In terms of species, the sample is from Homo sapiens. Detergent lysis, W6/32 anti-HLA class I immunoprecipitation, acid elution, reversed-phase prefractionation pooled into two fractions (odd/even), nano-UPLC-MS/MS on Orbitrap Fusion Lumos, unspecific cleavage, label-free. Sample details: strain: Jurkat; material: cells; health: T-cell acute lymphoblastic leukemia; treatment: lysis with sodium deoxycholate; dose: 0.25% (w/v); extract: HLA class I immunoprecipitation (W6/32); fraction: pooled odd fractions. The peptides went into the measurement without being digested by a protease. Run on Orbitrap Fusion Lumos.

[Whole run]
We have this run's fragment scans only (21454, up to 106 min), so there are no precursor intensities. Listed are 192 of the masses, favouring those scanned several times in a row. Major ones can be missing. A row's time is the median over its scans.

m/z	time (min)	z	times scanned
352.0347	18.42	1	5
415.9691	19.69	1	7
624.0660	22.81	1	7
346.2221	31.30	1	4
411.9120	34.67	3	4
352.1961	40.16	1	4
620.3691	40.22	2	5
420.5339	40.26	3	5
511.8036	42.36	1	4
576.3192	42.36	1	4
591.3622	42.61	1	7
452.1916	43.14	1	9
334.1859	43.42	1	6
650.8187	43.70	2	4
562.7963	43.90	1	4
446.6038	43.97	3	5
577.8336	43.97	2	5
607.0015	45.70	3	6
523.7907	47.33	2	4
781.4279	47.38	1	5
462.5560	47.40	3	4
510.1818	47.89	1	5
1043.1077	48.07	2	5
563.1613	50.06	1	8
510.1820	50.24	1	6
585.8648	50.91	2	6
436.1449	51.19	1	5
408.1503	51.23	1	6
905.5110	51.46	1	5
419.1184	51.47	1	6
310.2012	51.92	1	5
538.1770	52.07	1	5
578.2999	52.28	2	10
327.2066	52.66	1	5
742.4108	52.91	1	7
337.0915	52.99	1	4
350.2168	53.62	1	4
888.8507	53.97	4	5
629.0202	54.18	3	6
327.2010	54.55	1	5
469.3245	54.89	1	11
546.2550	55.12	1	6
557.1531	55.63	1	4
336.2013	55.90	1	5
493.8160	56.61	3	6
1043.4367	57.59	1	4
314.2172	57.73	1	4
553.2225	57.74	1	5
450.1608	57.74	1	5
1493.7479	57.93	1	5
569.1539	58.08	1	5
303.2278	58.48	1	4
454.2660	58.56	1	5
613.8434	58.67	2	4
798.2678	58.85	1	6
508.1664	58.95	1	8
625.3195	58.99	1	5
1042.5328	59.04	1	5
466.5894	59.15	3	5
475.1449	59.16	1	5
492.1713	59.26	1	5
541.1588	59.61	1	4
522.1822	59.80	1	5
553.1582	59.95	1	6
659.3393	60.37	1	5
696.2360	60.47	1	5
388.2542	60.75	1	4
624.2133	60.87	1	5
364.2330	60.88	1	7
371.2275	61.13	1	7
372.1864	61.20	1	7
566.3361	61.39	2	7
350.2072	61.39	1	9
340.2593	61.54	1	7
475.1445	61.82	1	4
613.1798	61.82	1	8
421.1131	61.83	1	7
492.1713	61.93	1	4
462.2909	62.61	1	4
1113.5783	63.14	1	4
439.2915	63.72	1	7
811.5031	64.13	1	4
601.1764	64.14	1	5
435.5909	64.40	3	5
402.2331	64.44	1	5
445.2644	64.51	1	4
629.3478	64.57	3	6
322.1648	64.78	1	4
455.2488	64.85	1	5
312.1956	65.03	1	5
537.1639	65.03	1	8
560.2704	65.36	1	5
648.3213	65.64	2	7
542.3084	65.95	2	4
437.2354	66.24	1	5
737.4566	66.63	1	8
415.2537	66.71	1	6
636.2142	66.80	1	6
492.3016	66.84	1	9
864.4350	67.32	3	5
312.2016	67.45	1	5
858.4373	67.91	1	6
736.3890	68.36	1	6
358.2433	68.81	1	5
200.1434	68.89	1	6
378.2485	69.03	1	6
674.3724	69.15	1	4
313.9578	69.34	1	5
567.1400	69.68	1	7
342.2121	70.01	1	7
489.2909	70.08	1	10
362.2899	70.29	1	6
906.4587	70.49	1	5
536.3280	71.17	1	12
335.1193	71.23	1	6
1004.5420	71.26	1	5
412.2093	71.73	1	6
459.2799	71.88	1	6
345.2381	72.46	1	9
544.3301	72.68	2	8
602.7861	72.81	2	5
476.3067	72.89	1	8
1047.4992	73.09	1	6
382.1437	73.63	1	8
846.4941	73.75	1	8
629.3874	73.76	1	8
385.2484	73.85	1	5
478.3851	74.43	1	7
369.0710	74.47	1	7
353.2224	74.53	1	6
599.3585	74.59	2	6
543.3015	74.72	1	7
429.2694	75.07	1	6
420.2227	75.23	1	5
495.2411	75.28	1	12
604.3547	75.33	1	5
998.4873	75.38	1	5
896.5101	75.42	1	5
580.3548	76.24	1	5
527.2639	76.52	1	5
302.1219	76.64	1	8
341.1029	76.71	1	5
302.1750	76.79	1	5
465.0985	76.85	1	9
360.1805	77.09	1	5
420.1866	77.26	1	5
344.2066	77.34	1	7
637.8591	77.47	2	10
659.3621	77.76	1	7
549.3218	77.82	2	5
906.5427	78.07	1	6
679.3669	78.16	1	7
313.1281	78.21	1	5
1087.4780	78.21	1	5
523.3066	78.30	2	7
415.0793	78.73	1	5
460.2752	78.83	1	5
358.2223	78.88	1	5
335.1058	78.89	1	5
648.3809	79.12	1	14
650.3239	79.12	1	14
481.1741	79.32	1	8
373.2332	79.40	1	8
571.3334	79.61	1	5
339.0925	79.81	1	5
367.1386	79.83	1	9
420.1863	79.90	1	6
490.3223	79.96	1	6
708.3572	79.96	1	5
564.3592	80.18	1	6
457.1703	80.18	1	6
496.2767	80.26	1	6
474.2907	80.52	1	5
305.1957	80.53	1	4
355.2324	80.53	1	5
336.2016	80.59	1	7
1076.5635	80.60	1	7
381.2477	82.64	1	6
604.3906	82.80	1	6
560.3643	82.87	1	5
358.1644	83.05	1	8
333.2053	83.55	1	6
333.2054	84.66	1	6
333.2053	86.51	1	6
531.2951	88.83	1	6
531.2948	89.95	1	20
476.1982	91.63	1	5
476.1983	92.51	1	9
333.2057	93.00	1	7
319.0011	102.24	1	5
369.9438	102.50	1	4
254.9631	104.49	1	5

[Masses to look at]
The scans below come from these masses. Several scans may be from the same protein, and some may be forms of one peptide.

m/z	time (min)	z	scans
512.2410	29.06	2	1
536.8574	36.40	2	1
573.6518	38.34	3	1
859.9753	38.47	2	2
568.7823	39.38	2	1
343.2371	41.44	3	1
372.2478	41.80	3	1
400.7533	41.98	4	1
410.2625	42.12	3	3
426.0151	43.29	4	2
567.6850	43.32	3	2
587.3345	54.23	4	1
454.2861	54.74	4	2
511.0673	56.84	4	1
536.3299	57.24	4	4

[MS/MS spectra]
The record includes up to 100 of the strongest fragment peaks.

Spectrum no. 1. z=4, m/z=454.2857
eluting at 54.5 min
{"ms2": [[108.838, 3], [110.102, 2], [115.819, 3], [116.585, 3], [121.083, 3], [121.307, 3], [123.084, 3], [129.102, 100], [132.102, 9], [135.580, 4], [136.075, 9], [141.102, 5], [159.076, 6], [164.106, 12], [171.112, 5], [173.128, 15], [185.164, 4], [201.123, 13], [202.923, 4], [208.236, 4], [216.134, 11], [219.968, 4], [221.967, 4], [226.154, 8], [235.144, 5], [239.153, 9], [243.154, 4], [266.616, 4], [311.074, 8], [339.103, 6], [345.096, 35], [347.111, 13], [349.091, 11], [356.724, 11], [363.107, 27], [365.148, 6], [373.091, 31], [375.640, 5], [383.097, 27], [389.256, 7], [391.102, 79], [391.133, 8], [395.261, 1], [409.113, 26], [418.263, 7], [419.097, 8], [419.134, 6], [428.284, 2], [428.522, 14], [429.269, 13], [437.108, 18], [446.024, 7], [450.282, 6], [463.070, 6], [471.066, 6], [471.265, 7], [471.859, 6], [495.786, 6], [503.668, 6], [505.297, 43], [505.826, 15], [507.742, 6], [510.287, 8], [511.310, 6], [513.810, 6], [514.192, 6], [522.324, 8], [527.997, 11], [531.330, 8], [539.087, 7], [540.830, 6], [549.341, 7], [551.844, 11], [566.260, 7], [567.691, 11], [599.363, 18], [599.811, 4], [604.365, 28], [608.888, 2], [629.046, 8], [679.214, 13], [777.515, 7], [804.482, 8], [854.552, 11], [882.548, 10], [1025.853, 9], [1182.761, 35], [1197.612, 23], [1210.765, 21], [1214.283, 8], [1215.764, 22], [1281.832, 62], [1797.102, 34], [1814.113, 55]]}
Interpretation: NSRIKLGLKSLVSKGTL (about even, 50%); NSRIKLGIKSLVSKGTL (about even, 50%)
The I/L forms fit the peaks equally well.
Ion assignments, assuming the first:
mz,ion
132.102,y1 +L
418.263,y4 +KGT
505.297,y5 +S
604.365,y6 +V
804.482,y8 +SL
551.844,y11++ +GLK
1215.764,y12 +L
471.265,b4
599.363,b5 +K
356.724,b6++ +L
882.548,b8 +GL
505.826,b9++ +K
549.341,b10++ +S
1210.765,b11 +L
527.997,b15+++
201.123,y4-NH3++
540.830,b10-NH3++
854.552,a8
1182.761,a11
1814.113,precursor
428.284,internal KSLV

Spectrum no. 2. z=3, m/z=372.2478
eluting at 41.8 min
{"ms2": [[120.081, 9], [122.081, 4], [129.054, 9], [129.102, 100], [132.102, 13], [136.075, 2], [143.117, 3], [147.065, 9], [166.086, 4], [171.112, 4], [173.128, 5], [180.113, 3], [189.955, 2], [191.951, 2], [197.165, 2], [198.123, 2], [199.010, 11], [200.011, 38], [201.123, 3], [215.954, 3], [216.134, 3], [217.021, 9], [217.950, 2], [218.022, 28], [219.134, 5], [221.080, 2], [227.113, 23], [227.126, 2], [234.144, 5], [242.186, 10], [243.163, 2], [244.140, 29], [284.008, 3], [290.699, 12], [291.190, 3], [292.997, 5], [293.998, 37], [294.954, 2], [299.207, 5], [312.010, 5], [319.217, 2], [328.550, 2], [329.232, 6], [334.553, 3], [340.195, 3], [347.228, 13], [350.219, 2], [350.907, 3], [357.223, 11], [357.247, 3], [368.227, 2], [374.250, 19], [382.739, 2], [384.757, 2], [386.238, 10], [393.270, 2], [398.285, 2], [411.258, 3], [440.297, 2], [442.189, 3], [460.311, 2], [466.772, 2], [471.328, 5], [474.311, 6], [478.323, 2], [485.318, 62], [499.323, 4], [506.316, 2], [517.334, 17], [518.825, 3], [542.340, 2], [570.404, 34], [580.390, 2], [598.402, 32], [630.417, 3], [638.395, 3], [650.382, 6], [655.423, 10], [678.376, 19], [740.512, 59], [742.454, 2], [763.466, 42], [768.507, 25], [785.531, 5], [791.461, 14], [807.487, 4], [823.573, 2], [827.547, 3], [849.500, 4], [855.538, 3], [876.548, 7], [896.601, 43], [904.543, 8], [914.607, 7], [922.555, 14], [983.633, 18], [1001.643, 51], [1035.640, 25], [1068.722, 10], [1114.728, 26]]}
Interpretation: SRIKLGLKSL (about even, 50%); SRIKLGIKSL (about even, 50%)
The I/L forms fit the peaks equally well.
Ion assignments, assuming the first:
mz,ion
132.102,y1 +L
219.134,y2 +S
347.228,y3 +K
460.311,y4 +L
517.334,y5 +G
630.417,y6 +L
244.140,b2 +SR
357.223,b3 +I
485.318,b4 +K
243.163,b4++
598.402,b5 +L
655.423,b6 +G
768.507,b7 +L
384.757,b7++
896.601,b8 +K
983.633,b9 +S
201.123,y2-H2O
499.323,y5-H2O
227.113,b2-NH3
340.195,b3-NH3
580.390,b5-H2O
290.699,b5-H2O++
291.190,b5-NH3++
638.395,b6-NH3
329.232,a3
570.404,a5
740.512,a7
1114.728,precursor
299.207,internal KLG
386.238,internal GLKS
398.285,internal RIK

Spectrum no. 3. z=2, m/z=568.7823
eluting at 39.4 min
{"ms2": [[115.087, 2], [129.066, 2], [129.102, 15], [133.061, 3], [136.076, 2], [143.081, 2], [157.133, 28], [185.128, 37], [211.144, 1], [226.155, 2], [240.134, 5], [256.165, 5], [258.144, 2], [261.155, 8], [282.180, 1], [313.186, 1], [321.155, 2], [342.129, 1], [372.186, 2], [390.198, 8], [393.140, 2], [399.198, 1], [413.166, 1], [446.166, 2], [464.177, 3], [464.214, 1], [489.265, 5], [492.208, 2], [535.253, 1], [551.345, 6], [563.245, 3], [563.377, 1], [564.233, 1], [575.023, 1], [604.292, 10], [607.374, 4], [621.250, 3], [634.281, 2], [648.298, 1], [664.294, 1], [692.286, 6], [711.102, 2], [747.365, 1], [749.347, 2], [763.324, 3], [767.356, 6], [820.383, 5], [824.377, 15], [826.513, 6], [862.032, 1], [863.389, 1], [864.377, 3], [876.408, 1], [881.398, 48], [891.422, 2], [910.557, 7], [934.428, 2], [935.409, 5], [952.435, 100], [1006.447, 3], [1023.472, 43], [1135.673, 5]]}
Interpretation: LAAGGYDVEKN (almost certain, 99%)
Ion assignments:
mz,ion
133.061,y1 +N
261.155,y2 +K
390.198,y3 +E
489.265,y4 +V
604.292,y5 +D
767.356,y6 +Y
824.377,y7 +G
881.398,y8 +G
952.435,y9 +A
1023.472,y10 +A
185.128,b2 +LA
256.165,b3 +A
313.186,b4 +G
648.298,b7 +GYD
747.365,b8 +V
876.408,b9 +E
372.186,y3-H2O
749.347,y6-H2O
863.389,y8-H2O
864.377,y8-NH3
934.428,y9-H2O
935.409,y9-NH3
1006.447,y10-NH3
157.133,a2
115.087,internal AA-CO
129.066,internal AG
143.081,internal AA
240.134,internal EK-H2O
258.144,internal EK
393.140,internal GGYD
136.076,Y immonium

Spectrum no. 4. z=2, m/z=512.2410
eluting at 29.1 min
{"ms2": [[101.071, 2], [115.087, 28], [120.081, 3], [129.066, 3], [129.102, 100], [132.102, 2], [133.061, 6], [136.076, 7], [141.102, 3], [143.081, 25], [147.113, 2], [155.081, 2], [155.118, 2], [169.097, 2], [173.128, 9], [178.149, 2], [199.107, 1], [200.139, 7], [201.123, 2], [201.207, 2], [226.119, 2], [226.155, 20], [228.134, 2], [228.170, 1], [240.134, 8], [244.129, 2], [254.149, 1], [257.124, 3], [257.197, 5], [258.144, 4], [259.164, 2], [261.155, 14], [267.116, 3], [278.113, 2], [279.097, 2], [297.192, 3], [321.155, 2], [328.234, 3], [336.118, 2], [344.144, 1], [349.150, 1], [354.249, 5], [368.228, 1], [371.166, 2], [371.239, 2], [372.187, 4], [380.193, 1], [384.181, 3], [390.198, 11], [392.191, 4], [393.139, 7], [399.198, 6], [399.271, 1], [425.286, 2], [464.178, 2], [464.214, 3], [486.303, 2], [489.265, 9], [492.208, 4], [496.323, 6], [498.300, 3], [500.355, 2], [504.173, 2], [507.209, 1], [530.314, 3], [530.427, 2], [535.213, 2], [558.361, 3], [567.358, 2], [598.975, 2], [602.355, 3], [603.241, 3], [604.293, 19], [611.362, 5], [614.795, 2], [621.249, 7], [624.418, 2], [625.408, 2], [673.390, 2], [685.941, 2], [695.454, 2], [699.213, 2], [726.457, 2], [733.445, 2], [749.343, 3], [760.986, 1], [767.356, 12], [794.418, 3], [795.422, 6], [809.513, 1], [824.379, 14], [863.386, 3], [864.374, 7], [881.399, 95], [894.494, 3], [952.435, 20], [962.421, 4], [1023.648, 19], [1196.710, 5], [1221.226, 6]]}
Against scan 3, this peptide measures about 113.08 Da lighter. The peaks in common include that scan's y2, y3, y4, y5, y6, y7, y8 and y9. Moved by the same mass: scan 3's b3 to 143.081 (b2 here), b7 to 535.213 (b6 here).
Interpretation: AAGGYDVEKN (almost certain, 99%)
Ion assignments:
mz,ion
133.061,y1 +N
261.155,y2 +K
390.198,y3 +E
489.265,y4 +V
604.293,y5 +D
767.356,y6 +Y
384.181,y6++
824.379,y7 +G
881.399,y8 +G
952.435,y9 +A
143.081,b2 +AA
257.124,b4 +GG
535.213,b6 +YD
244.129,y2-NH3
372.187,y3-H2O
749.343,y6-H2O
863.386,y8-H2O
864.374,y8-NH3
115.087,a2
101.071,internal AG-CO
129.066,internal AG
240.134,internal EK-H2O
258.144,internal EK
278.113,internal GGY
279.097,internal YD
336.118,internal GYD
344.144,internal DVE
349.150,internal AGGY
393.139,internal GGYD
507.209,internal YDVE
136.076,Y immonium

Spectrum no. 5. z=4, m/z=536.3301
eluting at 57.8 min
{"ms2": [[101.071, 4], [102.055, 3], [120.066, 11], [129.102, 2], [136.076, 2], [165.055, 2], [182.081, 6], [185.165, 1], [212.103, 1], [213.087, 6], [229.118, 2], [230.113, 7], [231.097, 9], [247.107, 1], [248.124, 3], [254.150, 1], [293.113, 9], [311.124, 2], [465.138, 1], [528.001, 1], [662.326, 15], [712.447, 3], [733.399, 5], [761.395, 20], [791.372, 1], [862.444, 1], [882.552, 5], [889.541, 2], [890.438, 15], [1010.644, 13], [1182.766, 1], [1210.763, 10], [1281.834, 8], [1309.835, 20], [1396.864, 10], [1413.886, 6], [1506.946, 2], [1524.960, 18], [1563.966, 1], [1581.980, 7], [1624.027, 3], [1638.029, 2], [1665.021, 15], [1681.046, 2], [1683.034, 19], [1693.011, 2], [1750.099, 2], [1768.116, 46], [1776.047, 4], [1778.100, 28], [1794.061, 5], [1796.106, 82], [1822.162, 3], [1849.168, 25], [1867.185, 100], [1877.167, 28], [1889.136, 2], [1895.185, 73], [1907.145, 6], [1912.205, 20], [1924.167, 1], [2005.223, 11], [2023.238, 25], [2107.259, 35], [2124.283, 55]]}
Interpretation: NSRIKLGLKSLVSKGTLVQT (about even, 50%); NSRIKLGIKSLVSKGTLVQT (about even, 50%)
The I/L forms fit the peaks equally well.
Ion assignments, assuming the first:
mz,ion
120.066,y1 +T
248.124,y2 +Q
712.447,b6
882.552,b8 +GL
1010.644,b9 +K
1210.763,b11 +SL
1309.835,b12 +V
1396.864,b13 +S
1524.960,b14 +K
1581.980,b15 +G
528.001,b15+++
1683.034,b16 +T
1796.106,b17 +L
1895.185,b18 +V
2023.238,b19 +Q
102.055,y1-H2O
230.113,y2-H2O
231.097,y2-NH3
1506.946,b14-H2O
1563.966,b15-H2O
1665.021,b16-H2O
1778.100,b17-H2O
1877.167,b18-H2O
2005.223,b19-H2O
1182.766,a11
1281.834,a12
1768.116,a17
1867.185,a18
101.071,Q immonium

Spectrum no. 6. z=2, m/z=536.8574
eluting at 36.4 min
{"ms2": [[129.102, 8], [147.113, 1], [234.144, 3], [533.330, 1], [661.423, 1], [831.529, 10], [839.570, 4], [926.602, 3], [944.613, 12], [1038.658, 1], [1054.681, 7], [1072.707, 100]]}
Interpretation: KLGLKSLVSK (about even, 50%); KLGIKSLVSK (about even, 50%)
The I/L forms fit the peaks equally well.
Ion assignments, assuming the first:
mz,ion
147.113,y1 +K
234.144,y2 +S
533.330,y5 +SLV
661.423,y6 +K
831.529,y8 +GL
944.613,y9 +L
839.570,b8
926.602,b9 +S
129.102,y1-H2O
1072.707,precursor

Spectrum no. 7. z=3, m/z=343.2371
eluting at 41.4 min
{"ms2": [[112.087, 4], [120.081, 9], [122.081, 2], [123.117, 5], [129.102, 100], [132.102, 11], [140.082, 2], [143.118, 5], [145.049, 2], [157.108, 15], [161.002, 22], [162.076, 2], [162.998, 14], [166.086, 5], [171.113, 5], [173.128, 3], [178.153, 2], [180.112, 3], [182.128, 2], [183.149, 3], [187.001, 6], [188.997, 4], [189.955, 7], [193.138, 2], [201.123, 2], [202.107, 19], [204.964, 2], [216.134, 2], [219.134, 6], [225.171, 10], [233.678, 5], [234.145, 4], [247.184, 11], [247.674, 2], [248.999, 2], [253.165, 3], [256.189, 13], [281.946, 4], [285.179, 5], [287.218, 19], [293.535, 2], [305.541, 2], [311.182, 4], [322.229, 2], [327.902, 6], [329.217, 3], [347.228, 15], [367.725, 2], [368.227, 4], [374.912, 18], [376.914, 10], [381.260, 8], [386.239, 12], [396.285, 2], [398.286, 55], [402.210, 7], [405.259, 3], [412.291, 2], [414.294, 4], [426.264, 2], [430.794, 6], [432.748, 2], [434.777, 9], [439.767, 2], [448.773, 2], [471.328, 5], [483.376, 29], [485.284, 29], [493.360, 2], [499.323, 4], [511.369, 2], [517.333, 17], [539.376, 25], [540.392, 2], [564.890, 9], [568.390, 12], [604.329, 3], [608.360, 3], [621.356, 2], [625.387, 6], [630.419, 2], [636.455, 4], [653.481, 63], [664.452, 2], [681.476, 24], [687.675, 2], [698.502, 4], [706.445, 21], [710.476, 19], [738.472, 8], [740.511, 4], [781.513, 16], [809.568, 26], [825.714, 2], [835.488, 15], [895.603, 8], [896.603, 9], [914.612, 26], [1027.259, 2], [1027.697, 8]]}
Interpretation: RIKLGLKSL (about even, 50%); RIKLGIKSL (about even, 50%)
The I/L forms fit the peaks equally well.
Ion assignments, assuming the first:
mz,ion
132.102,y1 +L
219.134,y2 +S
347.228,y3 +K
517.333,y5 +GL
630.419,y6 +L
398.286,b3 +RIK
511.369,b4 +L
256.189,b4++
568.390,b5 +G
681.476,b6 +L
809.568,b7 +K
896.603,b8 +S
201.123,y2-H2O
329.217,y3-H2O
499.323,y5-H2O
253.165,b2-NH3
381.260,b3-NH3
493.360,b4-H2O
247.184,b4-H2O++
247.674,b4-NH3++
664.452,b6-NH3
396.285,b7-H2O++
483.376,a4
653.481,a6
1027.697,precursor
386.239,internal GLKS
412.291,internal IKLG
112.087,R-NH3 immonium

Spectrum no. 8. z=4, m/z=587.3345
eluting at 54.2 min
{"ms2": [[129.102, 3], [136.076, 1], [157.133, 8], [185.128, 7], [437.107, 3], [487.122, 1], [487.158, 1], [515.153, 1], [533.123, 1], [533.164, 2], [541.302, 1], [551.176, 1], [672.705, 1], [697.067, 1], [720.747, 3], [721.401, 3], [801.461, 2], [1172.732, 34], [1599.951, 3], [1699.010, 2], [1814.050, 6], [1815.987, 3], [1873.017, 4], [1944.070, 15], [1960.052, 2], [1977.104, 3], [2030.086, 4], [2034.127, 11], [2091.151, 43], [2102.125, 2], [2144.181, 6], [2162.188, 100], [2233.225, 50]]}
Compared with scan 3, this peptide measures about 1209.76 Da heavier. Recurring here: scan 3's b2. Shifted by that mass: that scan's y3 to 1599.951 (y14 here), y4 to 1699.010 (y15 here), y5 to 1814.050 (y16 here), y6 to 1977.104 (y17 here), y7 to 2034.127 (y18 here).
Interpretation: LAAGGYDVEKNNSRIKLGLKSL (highly likely, 90%)
Ion assignments:
mz,ion
1599.951,y14
1699.010,y15 +V
1814.050,y16 +D
1977.104,y17 +Y
2034.127,y18 +G
2091.151,y19 +G
2162.188,y20 +A
721.401,y20+++
541.302,y20++++
2233.225,y21 +A
185.128,b2 +LA
2144.181,y20-H2O
157.133,a2
136.076,Y immonium

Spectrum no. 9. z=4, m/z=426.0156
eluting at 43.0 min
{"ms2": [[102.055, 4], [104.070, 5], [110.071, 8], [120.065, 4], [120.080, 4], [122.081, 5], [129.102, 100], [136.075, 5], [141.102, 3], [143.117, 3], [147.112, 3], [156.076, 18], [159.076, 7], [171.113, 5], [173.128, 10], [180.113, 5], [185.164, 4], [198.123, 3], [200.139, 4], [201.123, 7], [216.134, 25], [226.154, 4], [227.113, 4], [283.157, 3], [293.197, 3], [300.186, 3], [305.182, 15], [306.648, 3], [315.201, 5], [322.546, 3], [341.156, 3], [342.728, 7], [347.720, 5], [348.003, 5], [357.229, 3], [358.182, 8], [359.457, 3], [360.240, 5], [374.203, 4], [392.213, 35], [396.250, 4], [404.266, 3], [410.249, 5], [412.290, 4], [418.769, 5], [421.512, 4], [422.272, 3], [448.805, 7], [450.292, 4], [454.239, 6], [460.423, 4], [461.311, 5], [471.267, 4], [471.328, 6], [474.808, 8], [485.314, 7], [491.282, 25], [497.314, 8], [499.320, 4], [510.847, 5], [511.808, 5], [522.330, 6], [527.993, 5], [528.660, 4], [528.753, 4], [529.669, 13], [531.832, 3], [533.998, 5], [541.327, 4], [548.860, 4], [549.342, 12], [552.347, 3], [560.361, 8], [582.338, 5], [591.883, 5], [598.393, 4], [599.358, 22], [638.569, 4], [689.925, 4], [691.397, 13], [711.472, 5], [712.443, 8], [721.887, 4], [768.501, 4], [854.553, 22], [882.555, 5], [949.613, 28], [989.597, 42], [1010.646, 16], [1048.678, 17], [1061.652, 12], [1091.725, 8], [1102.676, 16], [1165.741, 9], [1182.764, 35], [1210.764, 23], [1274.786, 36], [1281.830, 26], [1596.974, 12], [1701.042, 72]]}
Interpretation: NSRIKLGLKSLVSKGT (about even, 50%); NSRIKLGIKSLVSKGT (about even, 50%)
The I/L forms fit the peaks equally well.
Ion assignments, assuming the first:
mz,ion
120.065,y1 +T
305.182,y3 +KG
392.213,y4 +S
491.282,y5 +V
691.397,y7 +SL
410.249,y8++ +K
989.597,y10 +GL
1102.676,y11 +L
529.669,y15+++
358.182,b3 +NSR
471.267,b4 +I
599.358,b5 +K
300.186,b5++
712.443,b6 +L
882.555,b8 +GL
1010.646,b9 +K
549.342,b10++ +S
1210.764,b11 +L
527.993,b15+++
102.055,y1-H2O
159.076,y2-H2O
374.203,y4-H2O
341.156,b3-NH3
454.239,b4-NH3
582.338,b5-NH3
347.720,b6-H2O++
497.314,b9-NH3++
689.925,b13-H2O++
854.553,a8
1182.764,a11
421.512,precursor-H2O++++
1701.042,precursor
315.201,internal VSK
412.290,internal IKLG

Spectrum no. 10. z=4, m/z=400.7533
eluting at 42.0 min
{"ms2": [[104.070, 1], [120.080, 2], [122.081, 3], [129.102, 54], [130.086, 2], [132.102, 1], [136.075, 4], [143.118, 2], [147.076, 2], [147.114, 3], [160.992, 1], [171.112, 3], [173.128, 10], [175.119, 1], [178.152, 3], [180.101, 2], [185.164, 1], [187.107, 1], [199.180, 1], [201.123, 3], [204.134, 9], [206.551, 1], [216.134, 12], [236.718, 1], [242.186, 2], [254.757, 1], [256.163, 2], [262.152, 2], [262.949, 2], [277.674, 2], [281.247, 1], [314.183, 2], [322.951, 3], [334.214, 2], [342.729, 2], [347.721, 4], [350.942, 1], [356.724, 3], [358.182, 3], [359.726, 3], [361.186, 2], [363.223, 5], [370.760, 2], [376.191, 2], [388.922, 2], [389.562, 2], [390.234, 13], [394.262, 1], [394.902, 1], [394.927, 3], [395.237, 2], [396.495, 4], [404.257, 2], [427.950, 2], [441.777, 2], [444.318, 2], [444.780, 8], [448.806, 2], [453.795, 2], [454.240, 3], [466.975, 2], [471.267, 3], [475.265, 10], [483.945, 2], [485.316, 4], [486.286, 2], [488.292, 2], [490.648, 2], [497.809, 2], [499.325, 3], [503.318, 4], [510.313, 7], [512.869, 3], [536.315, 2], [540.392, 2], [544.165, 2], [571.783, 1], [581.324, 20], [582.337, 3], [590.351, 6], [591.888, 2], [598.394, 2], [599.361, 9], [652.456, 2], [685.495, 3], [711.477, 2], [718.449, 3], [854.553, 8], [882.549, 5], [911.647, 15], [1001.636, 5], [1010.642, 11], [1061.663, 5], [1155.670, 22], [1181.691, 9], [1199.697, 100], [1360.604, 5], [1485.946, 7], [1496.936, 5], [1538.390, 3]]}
Interpretation: NSRIKLGLKSLVSKG (about even, 50%); NSRIKLGIKSLVSKG (about even, 50%)
The I/L forms fit the peaks equally well.
Ion assignments, assuming the first:
mz,ion
204.134,y2 +KG
390.234,y4 +VS
503.318,y5 +L
590.351,y6 +S
718.449,y7 +K
359.726,y7++
444.780,y9++ +GL
1001.636,y10 +L
466.975,y13+++ +RIK
1485.946,y14 +S
358.182,b3 +NSR
471.267,b4 +I
599.361,b5 +K
356.724,b6++ +L
882.549,b8 +GL
441.777,b8++
1010.642,b9 +K
404.257,b11+++ +SL
187.107,y2-NH3
486.286,y5-NH3
454.240,b4-NH3
582.337,b5-NH3
347.721,b6-H2O++
854.553,a8
396.495,precursor-NH3++++
485.316,internal SRIK

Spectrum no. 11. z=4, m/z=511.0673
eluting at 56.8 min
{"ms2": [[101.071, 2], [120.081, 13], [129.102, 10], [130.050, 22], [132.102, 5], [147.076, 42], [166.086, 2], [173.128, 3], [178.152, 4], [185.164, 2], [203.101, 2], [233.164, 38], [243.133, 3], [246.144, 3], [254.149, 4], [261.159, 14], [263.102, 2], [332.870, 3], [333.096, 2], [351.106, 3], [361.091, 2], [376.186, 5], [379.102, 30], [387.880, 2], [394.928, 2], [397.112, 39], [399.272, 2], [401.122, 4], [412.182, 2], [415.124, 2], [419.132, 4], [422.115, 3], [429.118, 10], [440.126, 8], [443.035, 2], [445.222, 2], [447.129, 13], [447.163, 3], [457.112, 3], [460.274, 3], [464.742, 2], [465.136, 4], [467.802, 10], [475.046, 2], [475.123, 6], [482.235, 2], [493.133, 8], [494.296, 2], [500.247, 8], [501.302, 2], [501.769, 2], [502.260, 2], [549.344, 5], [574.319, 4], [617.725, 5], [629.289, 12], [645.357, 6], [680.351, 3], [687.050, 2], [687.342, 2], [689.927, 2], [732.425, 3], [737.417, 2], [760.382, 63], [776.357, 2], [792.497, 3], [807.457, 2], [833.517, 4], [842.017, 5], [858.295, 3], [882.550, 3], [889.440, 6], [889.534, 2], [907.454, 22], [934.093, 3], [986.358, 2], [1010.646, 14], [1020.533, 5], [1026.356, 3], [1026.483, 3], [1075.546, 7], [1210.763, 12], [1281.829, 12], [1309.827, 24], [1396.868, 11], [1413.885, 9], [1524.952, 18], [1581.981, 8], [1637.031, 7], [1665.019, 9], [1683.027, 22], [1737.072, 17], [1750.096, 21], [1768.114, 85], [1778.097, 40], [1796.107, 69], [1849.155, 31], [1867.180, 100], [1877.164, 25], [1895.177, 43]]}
Interpretation: NSRIKLGLKSLVSKGTLVQ (about even, 50%); NSRIKLGIKSLVSKGTLVQ (about even, 50%)
The I/L forms fit the peaks equally well.
Ion assignments, assuming the first:
mz,ion
147.076,y1 +Q
246.144,y2 +V
460.274,y4 +TL
732.425,y7 +SKG
882.550,b8
1010.646,b9 +K
549.344,b10++ +S
1210.763,b11 +L
1309.827,b12 +V
1396.868,b13 +S
1524.952,b14 +K
1581.981,b15 +G
1683.027,b16 +T
842.017,b16++
1796.107,b17 +L
1895.177,b18 +V
130.050,y1-NH3
689.927,b13-H2O++
1665.019,b16-H2O
1778.097,b17-H2O
1877.164,b18-H2O
1281.829,a12
1768.114,a17
1867.180,a18
101.071,Q immonium

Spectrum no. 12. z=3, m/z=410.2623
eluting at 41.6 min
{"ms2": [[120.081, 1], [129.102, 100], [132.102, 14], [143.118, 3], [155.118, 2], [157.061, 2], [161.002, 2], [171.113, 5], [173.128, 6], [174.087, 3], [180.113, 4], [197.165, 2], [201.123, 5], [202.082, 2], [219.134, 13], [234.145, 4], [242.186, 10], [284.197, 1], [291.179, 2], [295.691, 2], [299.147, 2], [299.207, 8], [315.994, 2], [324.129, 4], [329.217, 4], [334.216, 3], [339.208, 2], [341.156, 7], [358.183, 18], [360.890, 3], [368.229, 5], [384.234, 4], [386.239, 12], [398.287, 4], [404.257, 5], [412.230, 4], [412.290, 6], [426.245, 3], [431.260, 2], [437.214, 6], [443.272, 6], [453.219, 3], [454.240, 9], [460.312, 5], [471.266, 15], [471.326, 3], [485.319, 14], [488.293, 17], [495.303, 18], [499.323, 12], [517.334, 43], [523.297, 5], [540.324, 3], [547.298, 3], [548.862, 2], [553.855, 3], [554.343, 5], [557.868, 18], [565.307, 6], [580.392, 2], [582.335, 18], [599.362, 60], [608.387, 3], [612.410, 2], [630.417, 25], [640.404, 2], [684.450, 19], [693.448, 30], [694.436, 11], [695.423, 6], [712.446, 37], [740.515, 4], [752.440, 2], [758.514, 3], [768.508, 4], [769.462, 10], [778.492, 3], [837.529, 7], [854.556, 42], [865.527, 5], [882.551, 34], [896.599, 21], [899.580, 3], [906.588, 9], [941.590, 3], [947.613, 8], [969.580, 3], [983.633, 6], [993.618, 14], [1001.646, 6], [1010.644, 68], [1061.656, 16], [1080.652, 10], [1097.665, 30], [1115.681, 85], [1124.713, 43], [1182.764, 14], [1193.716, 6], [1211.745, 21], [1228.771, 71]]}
Interpretation: NSRIKLGLKSL (about even, 50%); NSRIKLGIKSL (about even, 50%)
The I/L forms fit the peaks equally well.
Ion assignments, assuming the first:
mz,ion
132.102,y1 +L
219.134,y2 +S
460.312,y4 +LK
517.334,y5 +G
630.417,y6 +L
758.514,y7 +K
557.868,y10++ +SRI
202.082,b2 +NS
358.183,b3 +R
471.266,b4 +I
599.362,b5 +K
712.446,b6 +L
769.462,b7 +G
882.551,b8 +L
1010.644,b9 +K
201.123,y2-H2O
329.217,y3-H2O
499.323,y5-H2O
612.410,y6-H2O
548.862,y10-H2O++
341.156,b3-NH3
454.240,b4-NH3
582.335,b5-NH3
291.179,b5-H2O++
694.436,b6-H2O
695.423,b6-NH3
752.440,b7-NH3
865.527,b8-NH3
993.618,b9-NH3
1080.652,b10-NH3
174.087,a2
443.272,a4
684.450,a6
854.556,a8
404.257,precursor-H2O+++
1228.771,precursor
143.118,internal LG-CO
171.113,internal LG
242.186,internal IK
284.197,internal LGL
299.207,internal KLG
386.239,internal GLKS
398.287,internal RIK
412.290,internal IKLG
485.319,internal SRIK

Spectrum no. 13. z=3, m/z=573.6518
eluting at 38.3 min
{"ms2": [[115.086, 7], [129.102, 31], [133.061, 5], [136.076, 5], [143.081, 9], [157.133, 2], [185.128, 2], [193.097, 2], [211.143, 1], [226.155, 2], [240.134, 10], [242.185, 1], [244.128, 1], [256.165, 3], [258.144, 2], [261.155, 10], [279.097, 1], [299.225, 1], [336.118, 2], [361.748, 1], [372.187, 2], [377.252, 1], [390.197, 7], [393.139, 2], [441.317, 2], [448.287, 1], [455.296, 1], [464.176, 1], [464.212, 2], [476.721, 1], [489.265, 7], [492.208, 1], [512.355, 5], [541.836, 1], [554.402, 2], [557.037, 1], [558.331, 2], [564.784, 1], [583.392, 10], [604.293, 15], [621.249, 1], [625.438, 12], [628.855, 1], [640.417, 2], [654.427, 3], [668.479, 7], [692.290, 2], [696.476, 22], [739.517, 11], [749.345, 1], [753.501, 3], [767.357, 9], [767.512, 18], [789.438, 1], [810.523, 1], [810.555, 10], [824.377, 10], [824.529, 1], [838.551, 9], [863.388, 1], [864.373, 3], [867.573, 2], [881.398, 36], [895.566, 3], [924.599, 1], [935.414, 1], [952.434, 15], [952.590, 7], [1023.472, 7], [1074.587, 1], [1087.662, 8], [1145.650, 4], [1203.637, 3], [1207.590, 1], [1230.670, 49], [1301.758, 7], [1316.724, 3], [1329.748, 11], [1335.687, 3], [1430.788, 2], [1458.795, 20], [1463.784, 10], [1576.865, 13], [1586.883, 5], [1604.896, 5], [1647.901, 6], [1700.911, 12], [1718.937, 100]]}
Against scan 3, the neutral mass is about 582.38 Da heavier. The peaks in common include scan 3's y3, y4, y5, y6, y7, y8, y9 and y10. Shifted by that mass: that scan's b2 to 767.512 (b8 here), b3 to 838.551 (b9 here), b4 to 895.566 (b10 here), b7 to 1230.670 (b13 here), b8 to 1329.748 (b14 here).
Interpretation: AALKKALAAGGYDVEKN (almost certain, 99%)
Ion assignments:
mz,ion
133.061,y1 +N
261.155,y2 +K
390.197,y3 +E
489.265,y4 +V
604.293,y5 +D
767.357,y6 +Y
824.377,y7 +G
881.398,y8 +G
952.434,y9 +A
476.721,y9++
1023.472,y10 +A
1207.590,y12 +AL
1335.687,y13 +K
1463.784,y14 +K
1576.865,y15 +L
1647.901,y16 +A
143.081,b2 +AA
256.165,b3 +L
512.355,b5 +KK
583.392,b6 +A
696.476,b7 +L
767.512,b8 +A
838.551,b9 +A
895.566,b10 +G
448.287,b10++
952.590,b11 +G
558.331,b12++ +Y
1230.670,b13 +D
1329.748,b14 +V
1458.795,b15 +E
1586.883,b16 +K
244.128,y2-NH3
372.187,y3-H2O
749.345,y6-H2O
863.388,y8-H2O
864.373,y8-NH3
935.414,y9-NH3
115.086,a2
668.479,a7
739.517,a8
810.555,a9
867.573,a10
924.599,a11
1301.758,a14
1430.788,a15
1718.937,precursor
157.133,internal AL-CO
185.128,internal AL
240.134,internal EK-H2O
242.185,internal LK
258.144,internal EK
279.097,internal YD
336.118,internal GYD
393.139,internal GGYD
441.317,internal ALKK
136.076,Y immonium

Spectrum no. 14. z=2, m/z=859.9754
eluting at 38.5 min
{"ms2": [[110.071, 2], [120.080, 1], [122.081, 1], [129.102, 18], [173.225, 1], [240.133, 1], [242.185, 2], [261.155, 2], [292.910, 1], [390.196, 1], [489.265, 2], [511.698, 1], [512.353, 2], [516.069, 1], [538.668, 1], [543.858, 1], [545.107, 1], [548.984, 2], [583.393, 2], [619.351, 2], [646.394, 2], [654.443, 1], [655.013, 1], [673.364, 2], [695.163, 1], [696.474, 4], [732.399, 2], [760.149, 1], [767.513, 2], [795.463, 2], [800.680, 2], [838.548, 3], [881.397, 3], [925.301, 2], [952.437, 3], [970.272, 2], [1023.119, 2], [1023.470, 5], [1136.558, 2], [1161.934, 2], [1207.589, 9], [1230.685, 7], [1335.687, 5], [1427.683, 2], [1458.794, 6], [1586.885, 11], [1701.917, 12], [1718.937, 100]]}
The same neutral mass as scan 13, in a different charge state and at about the same time. Shared peaks include that scan's y2, y3, y4, y8, y9, y10, y12 and y13.
Interpretation: AALKKALAAGGYDVEKN (almost certain, 99%)
Ion assignments:
mz,ion
261.155,y2 +KN
390.196,y3 +E
489.265,y4 +V
881.397,y8
952.437,y9 +A
1023.470,y10 +A
1136.558,y11 +L
1207.589,y12 +A
1335.687,y13 +K
732.399,y14++ +K
512.353,b5
583.393,b6 +A
696.474,b7 +L
767.513,b8 +A
838.548,b9 +A
1230.685,b13
1458.794,b15 +VE
1586.885,b16 +K
1718.937,precursor

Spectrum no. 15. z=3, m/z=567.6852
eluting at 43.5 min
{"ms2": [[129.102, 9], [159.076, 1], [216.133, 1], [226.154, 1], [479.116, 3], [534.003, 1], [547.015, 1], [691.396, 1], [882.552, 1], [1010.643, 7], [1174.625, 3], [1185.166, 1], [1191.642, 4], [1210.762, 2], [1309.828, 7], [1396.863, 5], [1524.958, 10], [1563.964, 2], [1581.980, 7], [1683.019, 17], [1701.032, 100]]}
Interpretation: NSRIKLGLKSLVSKGT (about even, 45%); NSRIKLGIKSLVSKGT (about even, 45%)
The I/L forms fit the peaks equally well.
Ion assignments, assuming the first:
mz,ion
691.396,y7
882.552,b8
1010.643,b9 +K
1210.762,b11 +SL
1309.828,b12 +V
1396.863,b13 +S
1524.958,b14 +K
1581.980,b15 +G
159.076,y2-H2O
1563.964,b15-H2O
1701.032,precursor

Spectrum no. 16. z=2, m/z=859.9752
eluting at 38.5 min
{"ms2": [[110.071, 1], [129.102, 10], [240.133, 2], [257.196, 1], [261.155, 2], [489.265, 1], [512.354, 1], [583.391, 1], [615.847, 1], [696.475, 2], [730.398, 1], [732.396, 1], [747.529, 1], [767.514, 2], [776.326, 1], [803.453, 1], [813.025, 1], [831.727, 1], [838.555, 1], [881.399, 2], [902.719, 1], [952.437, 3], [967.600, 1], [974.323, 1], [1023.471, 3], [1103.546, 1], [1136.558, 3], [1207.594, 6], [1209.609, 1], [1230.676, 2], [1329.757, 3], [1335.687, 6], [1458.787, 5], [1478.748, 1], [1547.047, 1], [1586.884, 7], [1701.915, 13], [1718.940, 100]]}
The same precursor as scan 14 and at about the same time. Shared peaks include that scan's y4, y8, y9, y10, y11, y12, y13 and y14++.
Interpretation: AALKKALAAGGYDVEKN (almost certain, 99%)
Ion assignments:
mz,ion
261.155,y2 +KN
489.265,y4 +VE
881.399,y8
952.437,y9 +A
1023.471,y10 +A
1136.558,y11 +L
1207.594,y12 +A
1335.687,y13 +K
732.396,y14++ +K
512.354,b5
583.391,b6 +A
696.475,b7 +L
767.514,b8 +A
838.555,b9 +A
1230.676,b13
615.847,b13++
1329.757,b14 +V
1458.787,b15 +E
1586.884,b16 +K
1718.940,precursor

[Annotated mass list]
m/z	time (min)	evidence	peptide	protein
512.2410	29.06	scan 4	AAGGYDVEKN	H1-5
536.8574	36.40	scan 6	KLGLKSLVSK (I or L uncertain)	H1-5 (or a close relative)
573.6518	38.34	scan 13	AALKKALAAGGYDVEKN	H1-5
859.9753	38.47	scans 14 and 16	AALKKALAAGGYDVEKN	H1-5
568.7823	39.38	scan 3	LAAGGYDVEKN	H1-5
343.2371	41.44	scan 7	RIKLGLKSL (I or L uncertain)	H1-5 (or a close relative)
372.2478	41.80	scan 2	SRIKLGLKSL (I or L uncertain)	H1-5 (or a close relative)
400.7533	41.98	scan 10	NSRIKLGLKSLVSKG (I or L uncertain)	H1-5 (or a close relative)
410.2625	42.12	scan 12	NSRIKLGLKSL (I or L uncertain)	H1-5 (or a close relative)
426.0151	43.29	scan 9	NSRIKLGLKSLVSKGT (I or L uncertain)	H1-5 (or a close relative)
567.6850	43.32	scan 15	NSRIKLGLKSLVSKGT (I or L uncertain)	H1-5 (or a close relative)
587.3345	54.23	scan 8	LAAGGYDVEKNNSRIKLGLKSL	H1-5
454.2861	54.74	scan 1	NSRIKLGLKSLVSKGTL (I or L uncertain)	H1-5 (or a close relative)
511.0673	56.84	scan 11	NSRIKLGLKSLVSKGTLVQ (I or L uncertain)	H1-5 (or a close relative)
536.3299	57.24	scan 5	NSRIKLGLKSLVSKGTLVQT (I or L uncertain)	H1-5 (or a close relative)

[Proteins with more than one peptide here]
- Scans 1, 2, 3, 4, 5, 6, 7, 8, 9, 10, 11, 12, 13, 14, 15 and 16: 13 peptides of Histone H1.5 (H1-5, P16401). These scans cover residues 63-99 of its 226 residues. 9 of the peptides could also come from a close relative.